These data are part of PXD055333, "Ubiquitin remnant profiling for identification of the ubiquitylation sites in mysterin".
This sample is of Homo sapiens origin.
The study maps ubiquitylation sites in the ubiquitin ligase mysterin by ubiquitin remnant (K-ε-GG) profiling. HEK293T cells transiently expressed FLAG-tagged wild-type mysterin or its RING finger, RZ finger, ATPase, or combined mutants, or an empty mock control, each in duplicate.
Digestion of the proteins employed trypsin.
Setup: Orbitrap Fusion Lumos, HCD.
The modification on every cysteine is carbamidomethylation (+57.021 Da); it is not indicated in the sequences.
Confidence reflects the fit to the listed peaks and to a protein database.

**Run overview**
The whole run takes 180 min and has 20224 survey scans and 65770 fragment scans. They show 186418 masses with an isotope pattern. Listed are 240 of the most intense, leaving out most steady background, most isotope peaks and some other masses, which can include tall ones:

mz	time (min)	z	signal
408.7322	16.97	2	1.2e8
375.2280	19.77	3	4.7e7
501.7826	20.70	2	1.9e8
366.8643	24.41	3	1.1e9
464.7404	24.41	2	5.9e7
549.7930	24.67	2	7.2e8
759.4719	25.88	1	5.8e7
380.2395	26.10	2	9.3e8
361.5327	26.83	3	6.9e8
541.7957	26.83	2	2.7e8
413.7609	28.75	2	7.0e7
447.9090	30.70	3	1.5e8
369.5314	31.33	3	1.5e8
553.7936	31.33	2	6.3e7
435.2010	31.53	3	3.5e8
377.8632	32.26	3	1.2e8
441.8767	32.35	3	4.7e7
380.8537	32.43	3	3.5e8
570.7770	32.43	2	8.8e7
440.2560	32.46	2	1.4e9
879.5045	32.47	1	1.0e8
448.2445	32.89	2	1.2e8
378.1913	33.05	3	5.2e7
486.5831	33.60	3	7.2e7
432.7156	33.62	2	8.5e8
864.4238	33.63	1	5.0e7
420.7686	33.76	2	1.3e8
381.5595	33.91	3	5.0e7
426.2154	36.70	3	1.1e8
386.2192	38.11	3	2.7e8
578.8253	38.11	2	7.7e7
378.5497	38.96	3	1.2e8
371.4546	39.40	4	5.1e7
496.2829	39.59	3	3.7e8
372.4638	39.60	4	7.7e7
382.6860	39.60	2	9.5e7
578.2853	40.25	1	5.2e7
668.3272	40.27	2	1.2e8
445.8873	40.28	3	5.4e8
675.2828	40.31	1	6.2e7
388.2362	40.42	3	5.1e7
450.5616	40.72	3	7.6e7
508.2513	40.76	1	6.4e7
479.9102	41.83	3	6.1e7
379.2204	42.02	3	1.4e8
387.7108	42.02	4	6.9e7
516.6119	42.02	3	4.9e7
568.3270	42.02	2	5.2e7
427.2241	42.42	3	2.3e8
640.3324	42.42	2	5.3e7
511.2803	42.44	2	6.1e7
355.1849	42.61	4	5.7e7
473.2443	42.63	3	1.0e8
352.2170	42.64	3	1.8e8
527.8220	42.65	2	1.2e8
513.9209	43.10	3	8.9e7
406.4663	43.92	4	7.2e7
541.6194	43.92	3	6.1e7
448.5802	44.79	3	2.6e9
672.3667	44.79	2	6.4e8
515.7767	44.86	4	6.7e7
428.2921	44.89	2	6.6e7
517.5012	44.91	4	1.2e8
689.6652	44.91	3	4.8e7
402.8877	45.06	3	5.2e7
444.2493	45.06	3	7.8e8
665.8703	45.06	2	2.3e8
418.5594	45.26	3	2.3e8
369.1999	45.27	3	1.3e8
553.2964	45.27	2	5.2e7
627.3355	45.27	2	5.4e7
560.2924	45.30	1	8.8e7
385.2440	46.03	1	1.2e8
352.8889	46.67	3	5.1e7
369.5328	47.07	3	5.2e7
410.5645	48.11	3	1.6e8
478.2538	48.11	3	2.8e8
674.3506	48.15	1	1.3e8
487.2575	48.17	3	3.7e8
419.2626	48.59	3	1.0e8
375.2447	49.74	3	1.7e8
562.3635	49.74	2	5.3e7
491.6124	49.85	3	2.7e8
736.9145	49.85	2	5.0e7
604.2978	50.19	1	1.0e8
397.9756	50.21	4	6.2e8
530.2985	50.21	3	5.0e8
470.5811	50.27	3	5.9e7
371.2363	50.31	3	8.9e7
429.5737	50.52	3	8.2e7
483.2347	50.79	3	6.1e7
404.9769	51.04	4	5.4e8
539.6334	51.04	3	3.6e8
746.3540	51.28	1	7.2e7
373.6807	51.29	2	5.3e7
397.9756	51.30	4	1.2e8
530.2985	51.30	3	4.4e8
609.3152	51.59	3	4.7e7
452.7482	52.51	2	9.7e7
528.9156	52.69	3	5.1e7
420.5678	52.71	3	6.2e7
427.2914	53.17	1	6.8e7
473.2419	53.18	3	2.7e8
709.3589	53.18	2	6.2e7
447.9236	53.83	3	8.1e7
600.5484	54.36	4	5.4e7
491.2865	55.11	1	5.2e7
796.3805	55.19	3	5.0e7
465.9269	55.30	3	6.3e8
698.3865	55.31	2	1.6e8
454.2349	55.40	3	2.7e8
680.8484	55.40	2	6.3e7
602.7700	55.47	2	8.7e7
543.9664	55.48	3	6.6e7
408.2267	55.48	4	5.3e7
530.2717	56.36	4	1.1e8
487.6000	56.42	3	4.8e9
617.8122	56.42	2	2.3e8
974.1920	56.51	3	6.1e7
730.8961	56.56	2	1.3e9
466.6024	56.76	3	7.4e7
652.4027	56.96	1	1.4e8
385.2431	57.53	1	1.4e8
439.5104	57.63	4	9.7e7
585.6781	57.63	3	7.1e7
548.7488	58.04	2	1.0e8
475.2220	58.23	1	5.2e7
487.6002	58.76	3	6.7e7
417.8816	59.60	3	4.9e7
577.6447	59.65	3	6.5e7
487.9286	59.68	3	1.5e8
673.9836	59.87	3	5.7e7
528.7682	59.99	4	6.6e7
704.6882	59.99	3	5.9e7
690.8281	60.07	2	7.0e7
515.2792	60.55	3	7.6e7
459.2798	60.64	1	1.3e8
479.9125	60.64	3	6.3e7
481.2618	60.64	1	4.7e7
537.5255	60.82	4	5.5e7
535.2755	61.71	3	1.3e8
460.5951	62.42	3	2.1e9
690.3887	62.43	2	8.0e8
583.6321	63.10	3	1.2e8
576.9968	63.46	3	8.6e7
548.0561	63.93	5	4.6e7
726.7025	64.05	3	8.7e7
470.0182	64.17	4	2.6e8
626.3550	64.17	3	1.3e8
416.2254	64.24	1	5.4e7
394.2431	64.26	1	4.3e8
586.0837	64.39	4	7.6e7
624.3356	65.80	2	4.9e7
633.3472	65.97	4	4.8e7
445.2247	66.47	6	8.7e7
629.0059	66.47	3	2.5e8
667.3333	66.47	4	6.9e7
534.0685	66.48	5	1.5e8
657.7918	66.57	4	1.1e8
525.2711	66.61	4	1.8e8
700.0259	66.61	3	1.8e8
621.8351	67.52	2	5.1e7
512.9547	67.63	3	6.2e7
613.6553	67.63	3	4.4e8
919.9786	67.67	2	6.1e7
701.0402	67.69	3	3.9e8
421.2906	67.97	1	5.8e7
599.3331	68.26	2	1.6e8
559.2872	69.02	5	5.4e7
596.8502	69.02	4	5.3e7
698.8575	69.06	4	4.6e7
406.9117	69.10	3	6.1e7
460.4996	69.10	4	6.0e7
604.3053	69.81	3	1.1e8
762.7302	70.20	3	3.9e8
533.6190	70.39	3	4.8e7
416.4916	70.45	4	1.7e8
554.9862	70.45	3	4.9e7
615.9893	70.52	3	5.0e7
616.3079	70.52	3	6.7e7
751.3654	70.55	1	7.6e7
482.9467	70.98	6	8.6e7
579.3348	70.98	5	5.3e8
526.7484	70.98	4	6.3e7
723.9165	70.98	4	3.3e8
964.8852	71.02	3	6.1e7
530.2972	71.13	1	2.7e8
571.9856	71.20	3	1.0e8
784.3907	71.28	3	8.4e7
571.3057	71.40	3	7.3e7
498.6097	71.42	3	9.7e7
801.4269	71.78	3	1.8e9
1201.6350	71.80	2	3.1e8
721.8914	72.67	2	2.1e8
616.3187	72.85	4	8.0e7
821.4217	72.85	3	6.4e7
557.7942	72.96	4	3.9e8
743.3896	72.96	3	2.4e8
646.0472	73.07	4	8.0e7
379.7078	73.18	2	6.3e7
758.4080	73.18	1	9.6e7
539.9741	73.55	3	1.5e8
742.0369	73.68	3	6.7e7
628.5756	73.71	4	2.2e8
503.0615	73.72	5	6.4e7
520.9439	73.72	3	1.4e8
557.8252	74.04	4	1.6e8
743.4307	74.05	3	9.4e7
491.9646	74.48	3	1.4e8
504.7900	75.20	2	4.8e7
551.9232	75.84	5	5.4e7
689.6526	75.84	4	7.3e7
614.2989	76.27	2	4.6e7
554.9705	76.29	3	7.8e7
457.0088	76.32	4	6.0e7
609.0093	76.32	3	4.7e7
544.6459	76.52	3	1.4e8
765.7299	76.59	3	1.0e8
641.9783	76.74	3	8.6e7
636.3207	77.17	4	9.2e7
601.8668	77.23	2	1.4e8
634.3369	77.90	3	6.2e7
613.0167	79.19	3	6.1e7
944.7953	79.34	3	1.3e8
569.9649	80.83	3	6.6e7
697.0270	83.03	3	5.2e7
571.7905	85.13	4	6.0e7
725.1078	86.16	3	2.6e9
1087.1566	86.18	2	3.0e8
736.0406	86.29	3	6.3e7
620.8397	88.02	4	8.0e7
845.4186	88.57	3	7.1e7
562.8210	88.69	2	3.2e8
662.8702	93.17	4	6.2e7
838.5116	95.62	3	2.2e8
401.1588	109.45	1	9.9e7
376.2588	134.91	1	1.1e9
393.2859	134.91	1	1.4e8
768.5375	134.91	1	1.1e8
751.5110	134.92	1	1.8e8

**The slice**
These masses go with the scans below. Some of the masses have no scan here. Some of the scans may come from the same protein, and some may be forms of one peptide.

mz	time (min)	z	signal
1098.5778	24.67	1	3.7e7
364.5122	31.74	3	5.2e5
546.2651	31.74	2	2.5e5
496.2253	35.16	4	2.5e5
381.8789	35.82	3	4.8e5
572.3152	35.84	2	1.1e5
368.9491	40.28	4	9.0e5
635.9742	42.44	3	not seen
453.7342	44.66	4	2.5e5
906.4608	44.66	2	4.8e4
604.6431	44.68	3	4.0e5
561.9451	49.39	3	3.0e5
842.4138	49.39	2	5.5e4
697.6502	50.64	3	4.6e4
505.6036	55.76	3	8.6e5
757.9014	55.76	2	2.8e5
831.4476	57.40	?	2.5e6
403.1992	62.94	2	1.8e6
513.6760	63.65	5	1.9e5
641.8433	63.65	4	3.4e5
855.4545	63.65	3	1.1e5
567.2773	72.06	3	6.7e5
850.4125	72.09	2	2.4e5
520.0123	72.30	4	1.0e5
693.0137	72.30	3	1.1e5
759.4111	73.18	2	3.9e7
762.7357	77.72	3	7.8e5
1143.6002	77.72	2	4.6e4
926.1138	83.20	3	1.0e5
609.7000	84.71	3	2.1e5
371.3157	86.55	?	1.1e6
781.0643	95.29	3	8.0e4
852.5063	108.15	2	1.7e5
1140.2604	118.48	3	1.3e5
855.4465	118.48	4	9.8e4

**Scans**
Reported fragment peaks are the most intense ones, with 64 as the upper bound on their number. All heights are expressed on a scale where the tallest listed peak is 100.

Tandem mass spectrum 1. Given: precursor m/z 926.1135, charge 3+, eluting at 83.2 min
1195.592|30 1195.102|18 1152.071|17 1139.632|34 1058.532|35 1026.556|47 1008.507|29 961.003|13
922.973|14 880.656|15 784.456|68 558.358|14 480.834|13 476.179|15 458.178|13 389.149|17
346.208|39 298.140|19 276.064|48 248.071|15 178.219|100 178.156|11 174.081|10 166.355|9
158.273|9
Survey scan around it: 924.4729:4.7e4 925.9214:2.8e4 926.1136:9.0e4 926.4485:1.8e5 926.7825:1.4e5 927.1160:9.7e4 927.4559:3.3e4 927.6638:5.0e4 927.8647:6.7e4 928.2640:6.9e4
Ions assigned: 346.208 = y3, 558.358 = y5, 784.456 = y7, 1026.556 = y9, 1139.632 = y10, 1008.507 = y17^2+, 276.064 = b2, 389.149 = b3, 476.179 = b4, 248.071 = a2
Peptide candidates:
#1 DCISWVGDEGEFK[GG]LNQPELVAQK (prob. 90%)

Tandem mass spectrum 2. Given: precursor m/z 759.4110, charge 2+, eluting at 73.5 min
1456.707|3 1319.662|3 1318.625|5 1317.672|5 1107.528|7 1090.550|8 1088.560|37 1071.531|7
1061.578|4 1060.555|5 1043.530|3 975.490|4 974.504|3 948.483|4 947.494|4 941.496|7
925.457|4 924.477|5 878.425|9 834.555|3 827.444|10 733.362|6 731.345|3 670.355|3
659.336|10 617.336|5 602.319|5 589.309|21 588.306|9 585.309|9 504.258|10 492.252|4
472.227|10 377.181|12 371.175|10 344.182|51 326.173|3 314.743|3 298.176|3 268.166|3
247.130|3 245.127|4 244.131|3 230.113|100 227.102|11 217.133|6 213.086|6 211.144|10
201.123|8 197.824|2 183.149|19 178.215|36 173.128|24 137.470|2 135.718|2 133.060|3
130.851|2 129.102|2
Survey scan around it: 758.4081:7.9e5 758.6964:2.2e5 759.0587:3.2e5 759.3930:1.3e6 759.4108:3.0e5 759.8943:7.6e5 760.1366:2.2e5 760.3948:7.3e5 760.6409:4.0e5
Ions assigned: -
Peptide candidates: no peptide assigned

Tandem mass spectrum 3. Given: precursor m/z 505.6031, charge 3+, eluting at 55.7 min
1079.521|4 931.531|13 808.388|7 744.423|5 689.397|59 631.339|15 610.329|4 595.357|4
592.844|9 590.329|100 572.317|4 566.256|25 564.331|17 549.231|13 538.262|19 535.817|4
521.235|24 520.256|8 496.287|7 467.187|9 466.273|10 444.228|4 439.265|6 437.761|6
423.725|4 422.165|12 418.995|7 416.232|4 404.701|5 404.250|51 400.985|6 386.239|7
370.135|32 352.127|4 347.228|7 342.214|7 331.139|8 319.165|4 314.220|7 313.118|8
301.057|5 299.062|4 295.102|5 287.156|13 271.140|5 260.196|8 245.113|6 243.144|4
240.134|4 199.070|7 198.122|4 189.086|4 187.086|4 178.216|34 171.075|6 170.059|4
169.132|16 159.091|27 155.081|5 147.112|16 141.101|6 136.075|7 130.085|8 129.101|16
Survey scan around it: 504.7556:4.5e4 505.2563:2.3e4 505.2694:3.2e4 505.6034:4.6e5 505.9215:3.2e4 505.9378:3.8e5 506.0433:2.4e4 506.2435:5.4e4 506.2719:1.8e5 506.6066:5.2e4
Ions assigned: 147.112 = y1, 260.196 = y2, 347.228 = y3, 404.250 = y4, 590.329 = y5, 689.397 = y6, 931.531 = y7, 466.273 = y7^2+, 564.331 = y9^2+, 592.844 = y10^2+, 129.101 = y1-H2O, 130.085 = y1-NH3, 386.239 = y4-H2O, 572.317 = y5-H2O, 287.156 = y5-NH3^2+, 199.070 = b2-H2O, 370.135 = b4-H2O, 467.187 = b5-H2O, 566.256 = b6-H2O, 808.388 = b7-H2O, 404.701 = b7-H2O^2+, 189.086 = a2, 155.081 = int GP, 314.220 = int VK[GG]-CO, 331.139 = int WGS, 342.214 = int VK[GG], 439.265 = int PVK[GG], 496.287 = int GPVK[GG], 159.091 = immonium W
Peptide candidates:
#1 ESNGPVK[GG]VWGSIK (prob. 99%)

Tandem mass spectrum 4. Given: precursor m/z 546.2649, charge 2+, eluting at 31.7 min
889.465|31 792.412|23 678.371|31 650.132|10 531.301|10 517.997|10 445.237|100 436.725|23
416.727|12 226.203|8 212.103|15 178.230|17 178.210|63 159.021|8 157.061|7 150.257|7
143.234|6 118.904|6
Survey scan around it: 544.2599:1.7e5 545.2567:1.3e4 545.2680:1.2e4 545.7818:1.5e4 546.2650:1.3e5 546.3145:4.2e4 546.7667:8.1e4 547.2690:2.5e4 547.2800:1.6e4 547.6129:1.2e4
Ions assigned: 531.301 = y3, 678.371 = y4, 792.412 = y5, 889.465 = y6, 445.237 = y6^2+, 436.725 = y6-NH3^2+, 212.103 = int PN
Peptide candidates:
#1 SDPNFK[GG]NR (prob. 99%)

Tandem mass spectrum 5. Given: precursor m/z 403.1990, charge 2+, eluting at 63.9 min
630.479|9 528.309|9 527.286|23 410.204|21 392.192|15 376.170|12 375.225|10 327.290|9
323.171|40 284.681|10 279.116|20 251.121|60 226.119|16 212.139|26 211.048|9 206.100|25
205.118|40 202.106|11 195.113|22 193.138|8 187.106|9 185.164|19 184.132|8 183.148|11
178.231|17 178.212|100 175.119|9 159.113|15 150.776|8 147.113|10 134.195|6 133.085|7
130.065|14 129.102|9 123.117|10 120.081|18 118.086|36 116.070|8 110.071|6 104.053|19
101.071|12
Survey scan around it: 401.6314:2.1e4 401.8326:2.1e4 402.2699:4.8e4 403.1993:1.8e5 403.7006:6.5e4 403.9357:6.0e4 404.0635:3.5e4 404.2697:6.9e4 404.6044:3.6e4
Ions assigned: -
Peptide candidates: no peptide assigned

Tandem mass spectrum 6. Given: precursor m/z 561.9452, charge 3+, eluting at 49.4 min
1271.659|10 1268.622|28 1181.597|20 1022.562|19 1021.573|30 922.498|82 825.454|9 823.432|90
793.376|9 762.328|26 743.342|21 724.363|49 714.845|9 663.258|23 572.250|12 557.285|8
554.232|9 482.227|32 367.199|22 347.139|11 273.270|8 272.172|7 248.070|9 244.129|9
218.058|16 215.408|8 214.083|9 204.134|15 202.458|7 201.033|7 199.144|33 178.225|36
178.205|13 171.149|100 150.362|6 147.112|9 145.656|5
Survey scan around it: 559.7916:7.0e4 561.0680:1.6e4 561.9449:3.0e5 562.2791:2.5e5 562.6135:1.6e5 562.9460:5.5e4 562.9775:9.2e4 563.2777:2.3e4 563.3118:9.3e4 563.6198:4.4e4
Ions assigned: 147.112 = y1, 204.134 = y2, 367.199 = y3, 482.227 = y4, 724.363 = y5, 823.432 = y6, 922.498 = y7, 1021.573 = y8, 1181.597 = y9, 1268.622 = y10, 743.342 = y12^2+, 199.144 = b2, 663.258 = b6, 762.328 = b7, 171.149 = a2, 218.058 = int GC, 248.070 = int CS, 347.139 = int SCV
Peptide candidates:
#1 VVGCSCVVVK[GG]DYGK (prob. 99%)

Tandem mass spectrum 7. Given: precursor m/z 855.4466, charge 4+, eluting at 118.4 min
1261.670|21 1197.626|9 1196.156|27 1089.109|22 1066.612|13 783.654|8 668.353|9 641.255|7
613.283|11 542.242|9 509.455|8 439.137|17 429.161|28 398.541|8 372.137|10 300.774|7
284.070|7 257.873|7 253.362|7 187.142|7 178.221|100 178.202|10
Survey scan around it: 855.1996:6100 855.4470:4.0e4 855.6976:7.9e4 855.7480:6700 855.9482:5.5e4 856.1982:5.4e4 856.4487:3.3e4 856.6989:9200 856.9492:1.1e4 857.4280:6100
Ions assigned: 668.353 = y6, 1066.612 = y10, 1089.109 = y19^2+, 1196.156 = y21^2+, 1261.670 = y22^2+, 372.137 = b3, 429.161 = b4, 542.242 = b5, 613.283 = b6
Peptide candidates:
#1 [Acetyl]-AEEGIAAGGVMDVNTALQEVLK[GG]TALIHDGLAR (prob. 90%)

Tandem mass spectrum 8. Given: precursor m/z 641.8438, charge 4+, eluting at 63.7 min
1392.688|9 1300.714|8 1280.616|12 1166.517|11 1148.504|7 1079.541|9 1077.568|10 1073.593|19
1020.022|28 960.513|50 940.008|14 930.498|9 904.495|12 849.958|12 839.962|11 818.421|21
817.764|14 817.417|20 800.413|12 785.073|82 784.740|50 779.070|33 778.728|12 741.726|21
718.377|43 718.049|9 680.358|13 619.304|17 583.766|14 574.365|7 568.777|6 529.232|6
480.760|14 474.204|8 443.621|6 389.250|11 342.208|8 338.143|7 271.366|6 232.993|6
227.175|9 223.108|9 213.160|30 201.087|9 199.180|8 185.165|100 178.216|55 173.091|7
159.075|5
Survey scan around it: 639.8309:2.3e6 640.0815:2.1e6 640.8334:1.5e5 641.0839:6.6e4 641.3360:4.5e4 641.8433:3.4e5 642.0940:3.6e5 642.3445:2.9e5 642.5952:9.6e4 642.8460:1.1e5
Ions assigned: 389.250 = y3, 619.304 = y5, 718.377 = y6, 960.513 = y7, 480.760 = y7^2+, 1073.593 = y8, 1300.714 = y10, 839.962 = y13^2+, 904.495 = y14^2+, 940.008 = y15^2+, 1020.022 = y16^2+, 680.358 = y16^3+, 718.049 = y17^3+, 741.726 = y18^3+, 784.740 = y19^3+, 817.764 = y20^3+, 213.160 = b2, 342.208 = b3, 1079.541 = b18-H2O^2+, 185.165 = a2, 173.091 = int EA-CO, 199.180 = int LI-CO, 201.087 = int EA, 227.175 = int LI, 474.204 = int EALC, 785.073 = y19^3+ isotope
Peptide candidates:
#1 LVEALCAEHQINLIK[GG]VDDNKK (prob. 99%)

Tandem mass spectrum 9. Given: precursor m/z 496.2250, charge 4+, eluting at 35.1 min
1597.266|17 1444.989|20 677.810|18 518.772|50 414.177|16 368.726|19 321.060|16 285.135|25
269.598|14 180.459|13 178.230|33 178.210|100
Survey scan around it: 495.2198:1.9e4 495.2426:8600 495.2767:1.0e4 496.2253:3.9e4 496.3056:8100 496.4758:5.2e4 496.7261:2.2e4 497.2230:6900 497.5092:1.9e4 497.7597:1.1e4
Ions assigned: 518.772 = y7^2+, 285.135 = b2, 414.177 = b3
Peptide candidates:
#1 HFESQSDDPHFHEK[GG]K (prob. 55%)
#2 HFESQSDDPHFHEKK[GG] (prob. 5%)

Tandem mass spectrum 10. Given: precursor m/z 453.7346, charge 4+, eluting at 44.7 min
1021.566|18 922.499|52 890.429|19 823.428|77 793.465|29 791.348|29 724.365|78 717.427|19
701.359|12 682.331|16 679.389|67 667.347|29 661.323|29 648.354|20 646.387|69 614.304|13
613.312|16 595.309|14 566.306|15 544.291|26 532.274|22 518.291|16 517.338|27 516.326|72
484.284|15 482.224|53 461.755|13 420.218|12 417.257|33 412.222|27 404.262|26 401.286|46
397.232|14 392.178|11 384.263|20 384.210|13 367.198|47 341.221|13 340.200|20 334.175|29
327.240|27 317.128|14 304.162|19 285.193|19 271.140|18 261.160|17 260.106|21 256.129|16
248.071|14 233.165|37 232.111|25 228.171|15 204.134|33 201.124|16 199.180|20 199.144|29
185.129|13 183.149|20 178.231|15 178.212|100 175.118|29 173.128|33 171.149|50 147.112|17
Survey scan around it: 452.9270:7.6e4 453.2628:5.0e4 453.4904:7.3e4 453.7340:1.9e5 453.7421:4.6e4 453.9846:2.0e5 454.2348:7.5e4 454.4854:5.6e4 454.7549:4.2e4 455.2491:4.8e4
Relative to scan 6, the neutral mass is about 128.10 Da heavier. The peaks in common include scan 6's y1, y2, y3, y4, y5, y6, y7 and y8. Moved by the same mass: scan 6's b2 to 327.240 (b3 here), b6 to 791.348 (b7 here), b7 to 890.429 (b8 here).
Ions assigned: 147.112 = y1, 204.134 = y2, 367.198 = y3, 482.224 = y4, 724.365 = y5, 823.428 = y6, 412.222 = y6^2+, 922.499 = y7, 461.755 = y7^2+, 1021.566 = y8, 228.171 = b2, 327.240 = b3, 384.263 = b4, 544.291 = b5, 791.348 = b7, 890.429 = b8, 613.312 = b6-H2O, 614.304 = b6-NH3, 317.128 = int VGC
Peptide candidates:
#1 KVVGCSCVVVK[GG]DYGK (prob. 99%)

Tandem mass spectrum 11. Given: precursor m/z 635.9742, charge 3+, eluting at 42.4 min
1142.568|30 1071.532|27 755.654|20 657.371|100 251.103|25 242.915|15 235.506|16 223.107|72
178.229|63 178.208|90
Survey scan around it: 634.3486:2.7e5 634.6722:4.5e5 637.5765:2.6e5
Ions assigned: 657.371 = y5, 1071.532 = y11, 1142.568 = y12, 251.103 = b2, 223.107 = a2
Peptide candidates:
#1 SYLSGGAGAAGGGGADPGNK[GG]K (prob. 55%)

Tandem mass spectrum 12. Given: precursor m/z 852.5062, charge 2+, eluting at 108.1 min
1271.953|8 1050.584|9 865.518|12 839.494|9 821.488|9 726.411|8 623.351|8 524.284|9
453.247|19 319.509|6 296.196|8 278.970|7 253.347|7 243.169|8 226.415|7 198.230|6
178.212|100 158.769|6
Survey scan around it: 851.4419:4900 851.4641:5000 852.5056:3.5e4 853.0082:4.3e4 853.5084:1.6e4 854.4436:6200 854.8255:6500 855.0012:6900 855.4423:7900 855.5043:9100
Ions assigned: 865.518 = y7, 726.411 = b5, 839.494 = b6, 821.488 = b6-H2O
Peptide candidates:
#1 QLK[GG]LEIYADLKKK (prob. 60%)

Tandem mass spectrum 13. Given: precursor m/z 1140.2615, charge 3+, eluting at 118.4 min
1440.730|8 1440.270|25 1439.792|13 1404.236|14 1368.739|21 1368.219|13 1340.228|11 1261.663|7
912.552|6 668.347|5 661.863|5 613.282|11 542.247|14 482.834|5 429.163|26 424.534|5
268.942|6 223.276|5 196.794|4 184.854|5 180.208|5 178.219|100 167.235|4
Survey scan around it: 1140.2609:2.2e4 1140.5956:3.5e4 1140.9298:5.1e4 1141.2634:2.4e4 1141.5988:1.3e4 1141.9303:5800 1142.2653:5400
Same neutral mass as scan 7, in a different charge state and at about the same time. Shared peaks include that scan's b4, b5, b6, y6 and y22^2+.
Ions assigned: 668.347 = y6, 1261.663 = y22^2+, 1368.219 = y25^2+, 429.163 = b4, 542.247 = b5, 613.282 = b6
Peptide candidates:
#1 [Acetyl]-AEEGIAAGGVMDVNTALQEVLK[GG]TALIHDGLAR (prob. 60%)

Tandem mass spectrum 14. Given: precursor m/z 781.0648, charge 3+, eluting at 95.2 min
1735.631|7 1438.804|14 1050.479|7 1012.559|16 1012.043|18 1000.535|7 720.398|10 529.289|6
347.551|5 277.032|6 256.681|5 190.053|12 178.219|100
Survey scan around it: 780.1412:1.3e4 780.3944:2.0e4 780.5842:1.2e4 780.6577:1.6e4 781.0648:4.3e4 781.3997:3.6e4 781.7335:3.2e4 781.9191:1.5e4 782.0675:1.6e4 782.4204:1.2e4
Ions assigned: 1000.535 = y8, 1438.804 = y11, 1012.043 = y16^2+, 190.053 = b1
Peptide candidates:
#1 [Acetyl]-M[Oxidation]EPPNLYPVK[GG]LYVYDLSK (prob. 60%)

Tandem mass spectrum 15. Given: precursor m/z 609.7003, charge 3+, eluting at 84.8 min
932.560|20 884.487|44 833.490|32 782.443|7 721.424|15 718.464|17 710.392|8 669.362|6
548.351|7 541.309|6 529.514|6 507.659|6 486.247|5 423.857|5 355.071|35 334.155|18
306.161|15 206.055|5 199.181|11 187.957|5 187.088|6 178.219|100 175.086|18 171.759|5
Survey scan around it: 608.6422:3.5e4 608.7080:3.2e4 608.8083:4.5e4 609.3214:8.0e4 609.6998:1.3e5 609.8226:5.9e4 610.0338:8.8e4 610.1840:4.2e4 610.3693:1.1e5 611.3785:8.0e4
Ions assigned: 548.351 = y4, 718.464 = y6, 833.490 = y7, 932.560 = y8, 199.181 = a2
Peptide candidates:
#1 IIK[GG]QQGLVDGLFLLR (prob. 90%)

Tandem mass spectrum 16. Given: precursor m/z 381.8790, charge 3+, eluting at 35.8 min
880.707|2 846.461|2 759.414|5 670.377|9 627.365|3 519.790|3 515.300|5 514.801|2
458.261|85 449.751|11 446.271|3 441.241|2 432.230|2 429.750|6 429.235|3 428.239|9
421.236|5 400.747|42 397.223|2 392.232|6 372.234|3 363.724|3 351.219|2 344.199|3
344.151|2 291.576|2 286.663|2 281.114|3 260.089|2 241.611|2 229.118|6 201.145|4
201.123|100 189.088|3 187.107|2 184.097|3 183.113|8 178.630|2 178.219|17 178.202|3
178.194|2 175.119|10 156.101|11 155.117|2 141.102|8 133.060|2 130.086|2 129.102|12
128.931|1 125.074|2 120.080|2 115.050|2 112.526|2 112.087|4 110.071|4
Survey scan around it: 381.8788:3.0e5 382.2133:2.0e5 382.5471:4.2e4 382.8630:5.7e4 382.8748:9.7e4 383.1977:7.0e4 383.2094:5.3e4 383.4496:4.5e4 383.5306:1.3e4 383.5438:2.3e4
Ions assigned: 175.119 = y1, 344.199 = y4^2+, 400.747 = y5^2+, 458.261 = y6^2+, 514.801 = y7^2+, 229.118 = b2, 428.239 = y3-NH3, 670.377 = y4-NH3, 392.232 = y5-NH3^2+, 449.751 = y6-NH3^2+, 201.123 = a2, 112.087 = immonium R-NH3
Peptide candidates:
#1 DIDLK[GG]NRR (prob. 99%)

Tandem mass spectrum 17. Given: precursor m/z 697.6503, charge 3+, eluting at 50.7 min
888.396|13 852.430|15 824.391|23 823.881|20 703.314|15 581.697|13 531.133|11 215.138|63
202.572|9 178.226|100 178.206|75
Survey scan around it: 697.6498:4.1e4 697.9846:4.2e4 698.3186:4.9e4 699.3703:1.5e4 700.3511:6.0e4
Ions assigned: 703.314 = y9^2+, 823.881 = y11^2+, 888.396 = y12^2+
Peptide candidates:
#1 SDLELQFK[GG]CYHHEDR (prob. 60%)

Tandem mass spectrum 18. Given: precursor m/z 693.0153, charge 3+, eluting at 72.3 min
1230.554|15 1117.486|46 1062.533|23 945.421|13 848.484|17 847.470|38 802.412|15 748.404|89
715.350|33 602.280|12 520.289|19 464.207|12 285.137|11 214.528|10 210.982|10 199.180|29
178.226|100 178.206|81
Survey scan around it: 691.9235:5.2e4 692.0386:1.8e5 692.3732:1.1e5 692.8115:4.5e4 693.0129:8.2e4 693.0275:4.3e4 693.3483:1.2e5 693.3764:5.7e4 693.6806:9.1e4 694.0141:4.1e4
Ions assigned: 520.289 = y3, 748.404 = y5, 847.470 = y6, 285.137 = b2, 715.350 = b6, 945.421 = b8, 1117.486 = b10, 1230.554 = b11, 464.207 = b8-H2O^2+
Peptide candidates:
#1 FHSETLTEGDLVDLMK[GG]K (prob. 85%)

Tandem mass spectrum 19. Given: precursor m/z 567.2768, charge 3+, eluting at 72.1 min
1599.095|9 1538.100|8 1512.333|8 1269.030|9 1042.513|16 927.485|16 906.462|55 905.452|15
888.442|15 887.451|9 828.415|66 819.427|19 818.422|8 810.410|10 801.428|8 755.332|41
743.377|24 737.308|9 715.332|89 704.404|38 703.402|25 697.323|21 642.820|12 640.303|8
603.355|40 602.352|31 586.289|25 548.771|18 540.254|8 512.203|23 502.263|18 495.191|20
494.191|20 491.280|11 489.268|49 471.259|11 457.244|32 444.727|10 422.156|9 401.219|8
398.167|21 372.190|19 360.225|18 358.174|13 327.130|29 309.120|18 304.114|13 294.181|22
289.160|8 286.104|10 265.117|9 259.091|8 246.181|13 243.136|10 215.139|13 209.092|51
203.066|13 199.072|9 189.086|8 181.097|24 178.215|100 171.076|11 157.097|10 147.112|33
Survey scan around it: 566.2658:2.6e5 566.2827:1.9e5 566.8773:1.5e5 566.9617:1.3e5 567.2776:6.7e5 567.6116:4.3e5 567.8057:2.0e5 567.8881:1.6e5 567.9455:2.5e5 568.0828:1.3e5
Ions assigned: 147.112 = y1, 294.181 = y2, 457.244 = y3, 586.289 = y4, 715.332 = y5, 828.415 = y6, 927.485 = y7, 1042.513 = y8, 697.323 = y5-H2O, 810.410 = y6-H2O, 199.072 = b2-H2O, 327.130 = b3-H2O, 398.167 = b4-H2O, 640.303 = b5-H2O, 755.332 = b6-H2O, 548.771 = b9-H2O^2+, 189.086 = a2, 422.156 = int EEY
Peptide candidates:
#1 ESQAK[GG]DVIEEYFK (prob. 99%)

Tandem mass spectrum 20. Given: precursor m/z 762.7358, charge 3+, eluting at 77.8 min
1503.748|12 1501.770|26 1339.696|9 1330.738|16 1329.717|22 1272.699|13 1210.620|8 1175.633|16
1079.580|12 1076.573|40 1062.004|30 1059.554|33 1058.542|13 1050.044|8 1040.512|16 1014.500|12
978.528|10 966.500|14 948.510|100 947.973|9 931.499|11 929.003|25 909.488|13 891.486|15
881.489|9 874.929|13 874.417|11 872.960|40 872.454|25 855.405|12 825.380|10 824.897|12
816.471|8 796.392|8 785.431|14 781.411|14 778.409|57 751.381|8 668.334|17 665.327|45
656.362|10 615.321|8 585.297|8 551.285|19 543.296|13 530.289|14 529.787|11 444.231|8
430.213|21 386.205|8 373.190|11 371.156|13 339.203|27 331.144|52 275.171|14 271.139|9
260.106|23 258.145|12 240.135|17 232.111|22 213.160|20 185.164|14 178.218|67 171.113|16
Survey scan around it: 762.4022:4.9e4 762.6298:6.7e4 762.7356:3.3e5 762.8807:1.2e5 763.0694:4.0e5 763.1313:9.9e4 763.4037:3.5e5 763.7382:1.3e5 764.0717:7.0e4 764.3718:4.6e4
Ions assigned: 275.171 = y2, 551.285 = y4, 665.327 = y5, 778.409 = y6, 891.486 = y7, 948.510 = y8, 1076.573 = y9, 1175.633 = y10, 1272.699 = y11, 1329.717 = y12, 1501.770 = y14, 751.381 = y14^2+, 872.454 = y15^2+, 929.003 = y16^2+, 978.528 = y17^2+, 1058.542 = y18^2+, 171.113 = b2, 331.144 = b3, 430.213 = b4, 543.296 = b5, 785.431 = b6, 1014.500 = b9, 1210.620 = b11, 258.145 = y2-NH3, 386.205 = y3-H2O, 931.499 = y8-NH3, 1059.554 = y9-NH3, 529.787 = y9-H2O^2+, 656.362 = y12-H2O^2+, 1050.044 = y18-NH3^2+, 185.164 = int VL-CO, 213.160 = int VL, 232.111 = int VC-CO, 260.106 = int VC, 373.190 = int CVL, 530.289 = y9-H2O^2+ isotope, 872.960 = y15^2+ isotope
Peptide candidates:
#1 AVCVLK[GG]GDGPVQGIINFEQK (prob. 99%)

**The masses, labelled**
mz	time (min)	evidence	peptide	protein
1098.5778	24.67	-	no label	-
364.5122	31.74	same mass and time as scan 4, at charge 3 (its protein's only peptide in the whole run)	SDPNFK[GG]NR	TOMM20 (rests on one peptide)
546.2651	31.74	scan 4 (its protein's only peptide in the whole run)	SDPNFK[GG]NR	TOMM20 (rests on one peptide)
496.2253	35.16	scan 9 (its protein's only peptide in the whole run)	HFESQSDDPHFHEK[GG]K (uncertain)	CASP7, if the peptide is right (rests on one peptide)
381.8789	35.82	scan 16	DIDLK[GG]NRR	SRSF1
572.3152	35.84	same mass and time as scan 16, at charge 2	DIDLK[GG]NRR	SRSF1
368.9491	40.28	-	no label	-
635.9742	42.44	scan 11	SYLSGGAGAAGGGGADPGNK[GG]K (uncertain)	YY1, if the peptide is right
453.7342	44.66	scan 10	KVVGCSCVVVK[GG]DYGK	RPS12
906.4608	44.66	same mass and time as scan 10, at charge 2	KVVGCSCVVVK[GG]DYGK	RPS12
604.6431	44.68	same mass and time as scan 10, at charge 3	KVVGCSCVVVK[GG]DYGK	RPS12
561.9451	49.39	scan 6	VVGCSCVVVK[GG]DYGK	RPS12
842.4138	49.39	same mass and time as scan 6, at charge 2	VVGCSCVVVK[GG]DYGK	RPS12
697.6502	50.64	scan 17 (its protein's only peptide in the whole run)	SDLELQFK[GG]CYHHEDR (uncertain)	ZMIZ1, if the peptide is right (rests on one peptide)
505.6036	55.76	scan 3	ESNGPVK[GG]VWGSIK	SOD1
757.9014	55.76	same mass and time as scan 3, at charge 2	ESNGPVK[GG]VWGSIK	SOD1
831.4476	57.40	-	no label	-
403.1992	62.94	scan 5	no label	-
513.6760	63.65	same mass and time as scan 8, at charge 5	LVEALCAEHQINLIK[GG]VDDNKK	RPS12
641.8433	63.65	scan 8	LVEALCAEHQINLIK[GG]VDDNKK	RPS12
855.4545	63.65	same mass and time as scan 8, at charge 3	LVEALCAEHQINLIK[GG]VDDNKK	RPS12
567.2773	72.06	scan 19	ESQAK[GG]DVIEEYFK	RPS12
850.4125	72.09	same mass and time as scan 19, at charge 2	ESQAK[GG]DVIEEYFK	RPS12
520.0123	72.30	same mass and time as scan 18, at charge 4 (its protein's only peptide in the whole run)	FHSETLTEGDLVDLMK[GG]K	CBR3 (rests on one peptide)
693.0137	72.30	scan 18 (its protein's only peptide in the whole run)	FHSETLTEGDLVDLMK[GG]K	CBR3 (rests on one peptide)
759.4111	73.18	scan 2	no label	-
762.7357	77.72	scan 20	AVCVLK[GG]GDGPVQGIINFEQK	SOD1
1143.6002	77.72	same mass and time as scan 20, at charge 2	AVCVLK[GG]GDGPVQGIINFEQK	SOD1
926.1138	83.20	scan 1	DCISWVGDEGEFK[GG]LNQPELVAQK	GABPA
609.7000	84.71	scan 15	IIK[GG]QQGLVDGLFLLR	GRB10
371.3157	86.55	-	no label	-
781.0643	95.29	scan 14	[Acetyl]-M[Oxidation]EPPNLYPVK[GG]LYVYDLSK (uncertain)	DESI1, if the peptide is right
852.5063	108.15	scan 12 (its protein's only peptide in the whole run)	QLK[GG]LEIYADLKKK (uncertain)	SBNO1, if the peptide is right (rests on one peptide)
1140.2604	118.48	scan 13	[Acetyl]-AEEGIAAGGVMDVNTALQEVLK[GG]TALIHDGLAR (uncertain)	RPS12, if the peptide is right
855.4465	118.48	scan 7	[Acetyl]-AEEGIAAGGVMDVNTALQEVLK[GG]TALIHDGLAR	RPS12

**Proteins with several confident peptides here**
- Scans 3 and 20: 2 peptides of Superoxide dismutase [Cu-Zn] (SOD1, P00441). These scans cover residues 5-37 of its 154 residues.
- Scans 6, 7, 8, 10 and 19: 5 peptides of Small ribosomal subunit protein eS12 (RPS12, P25398). These scans cover residues 2-33, 64-84 and 102-129 of its 132 residues. Scan 13 may belong here too.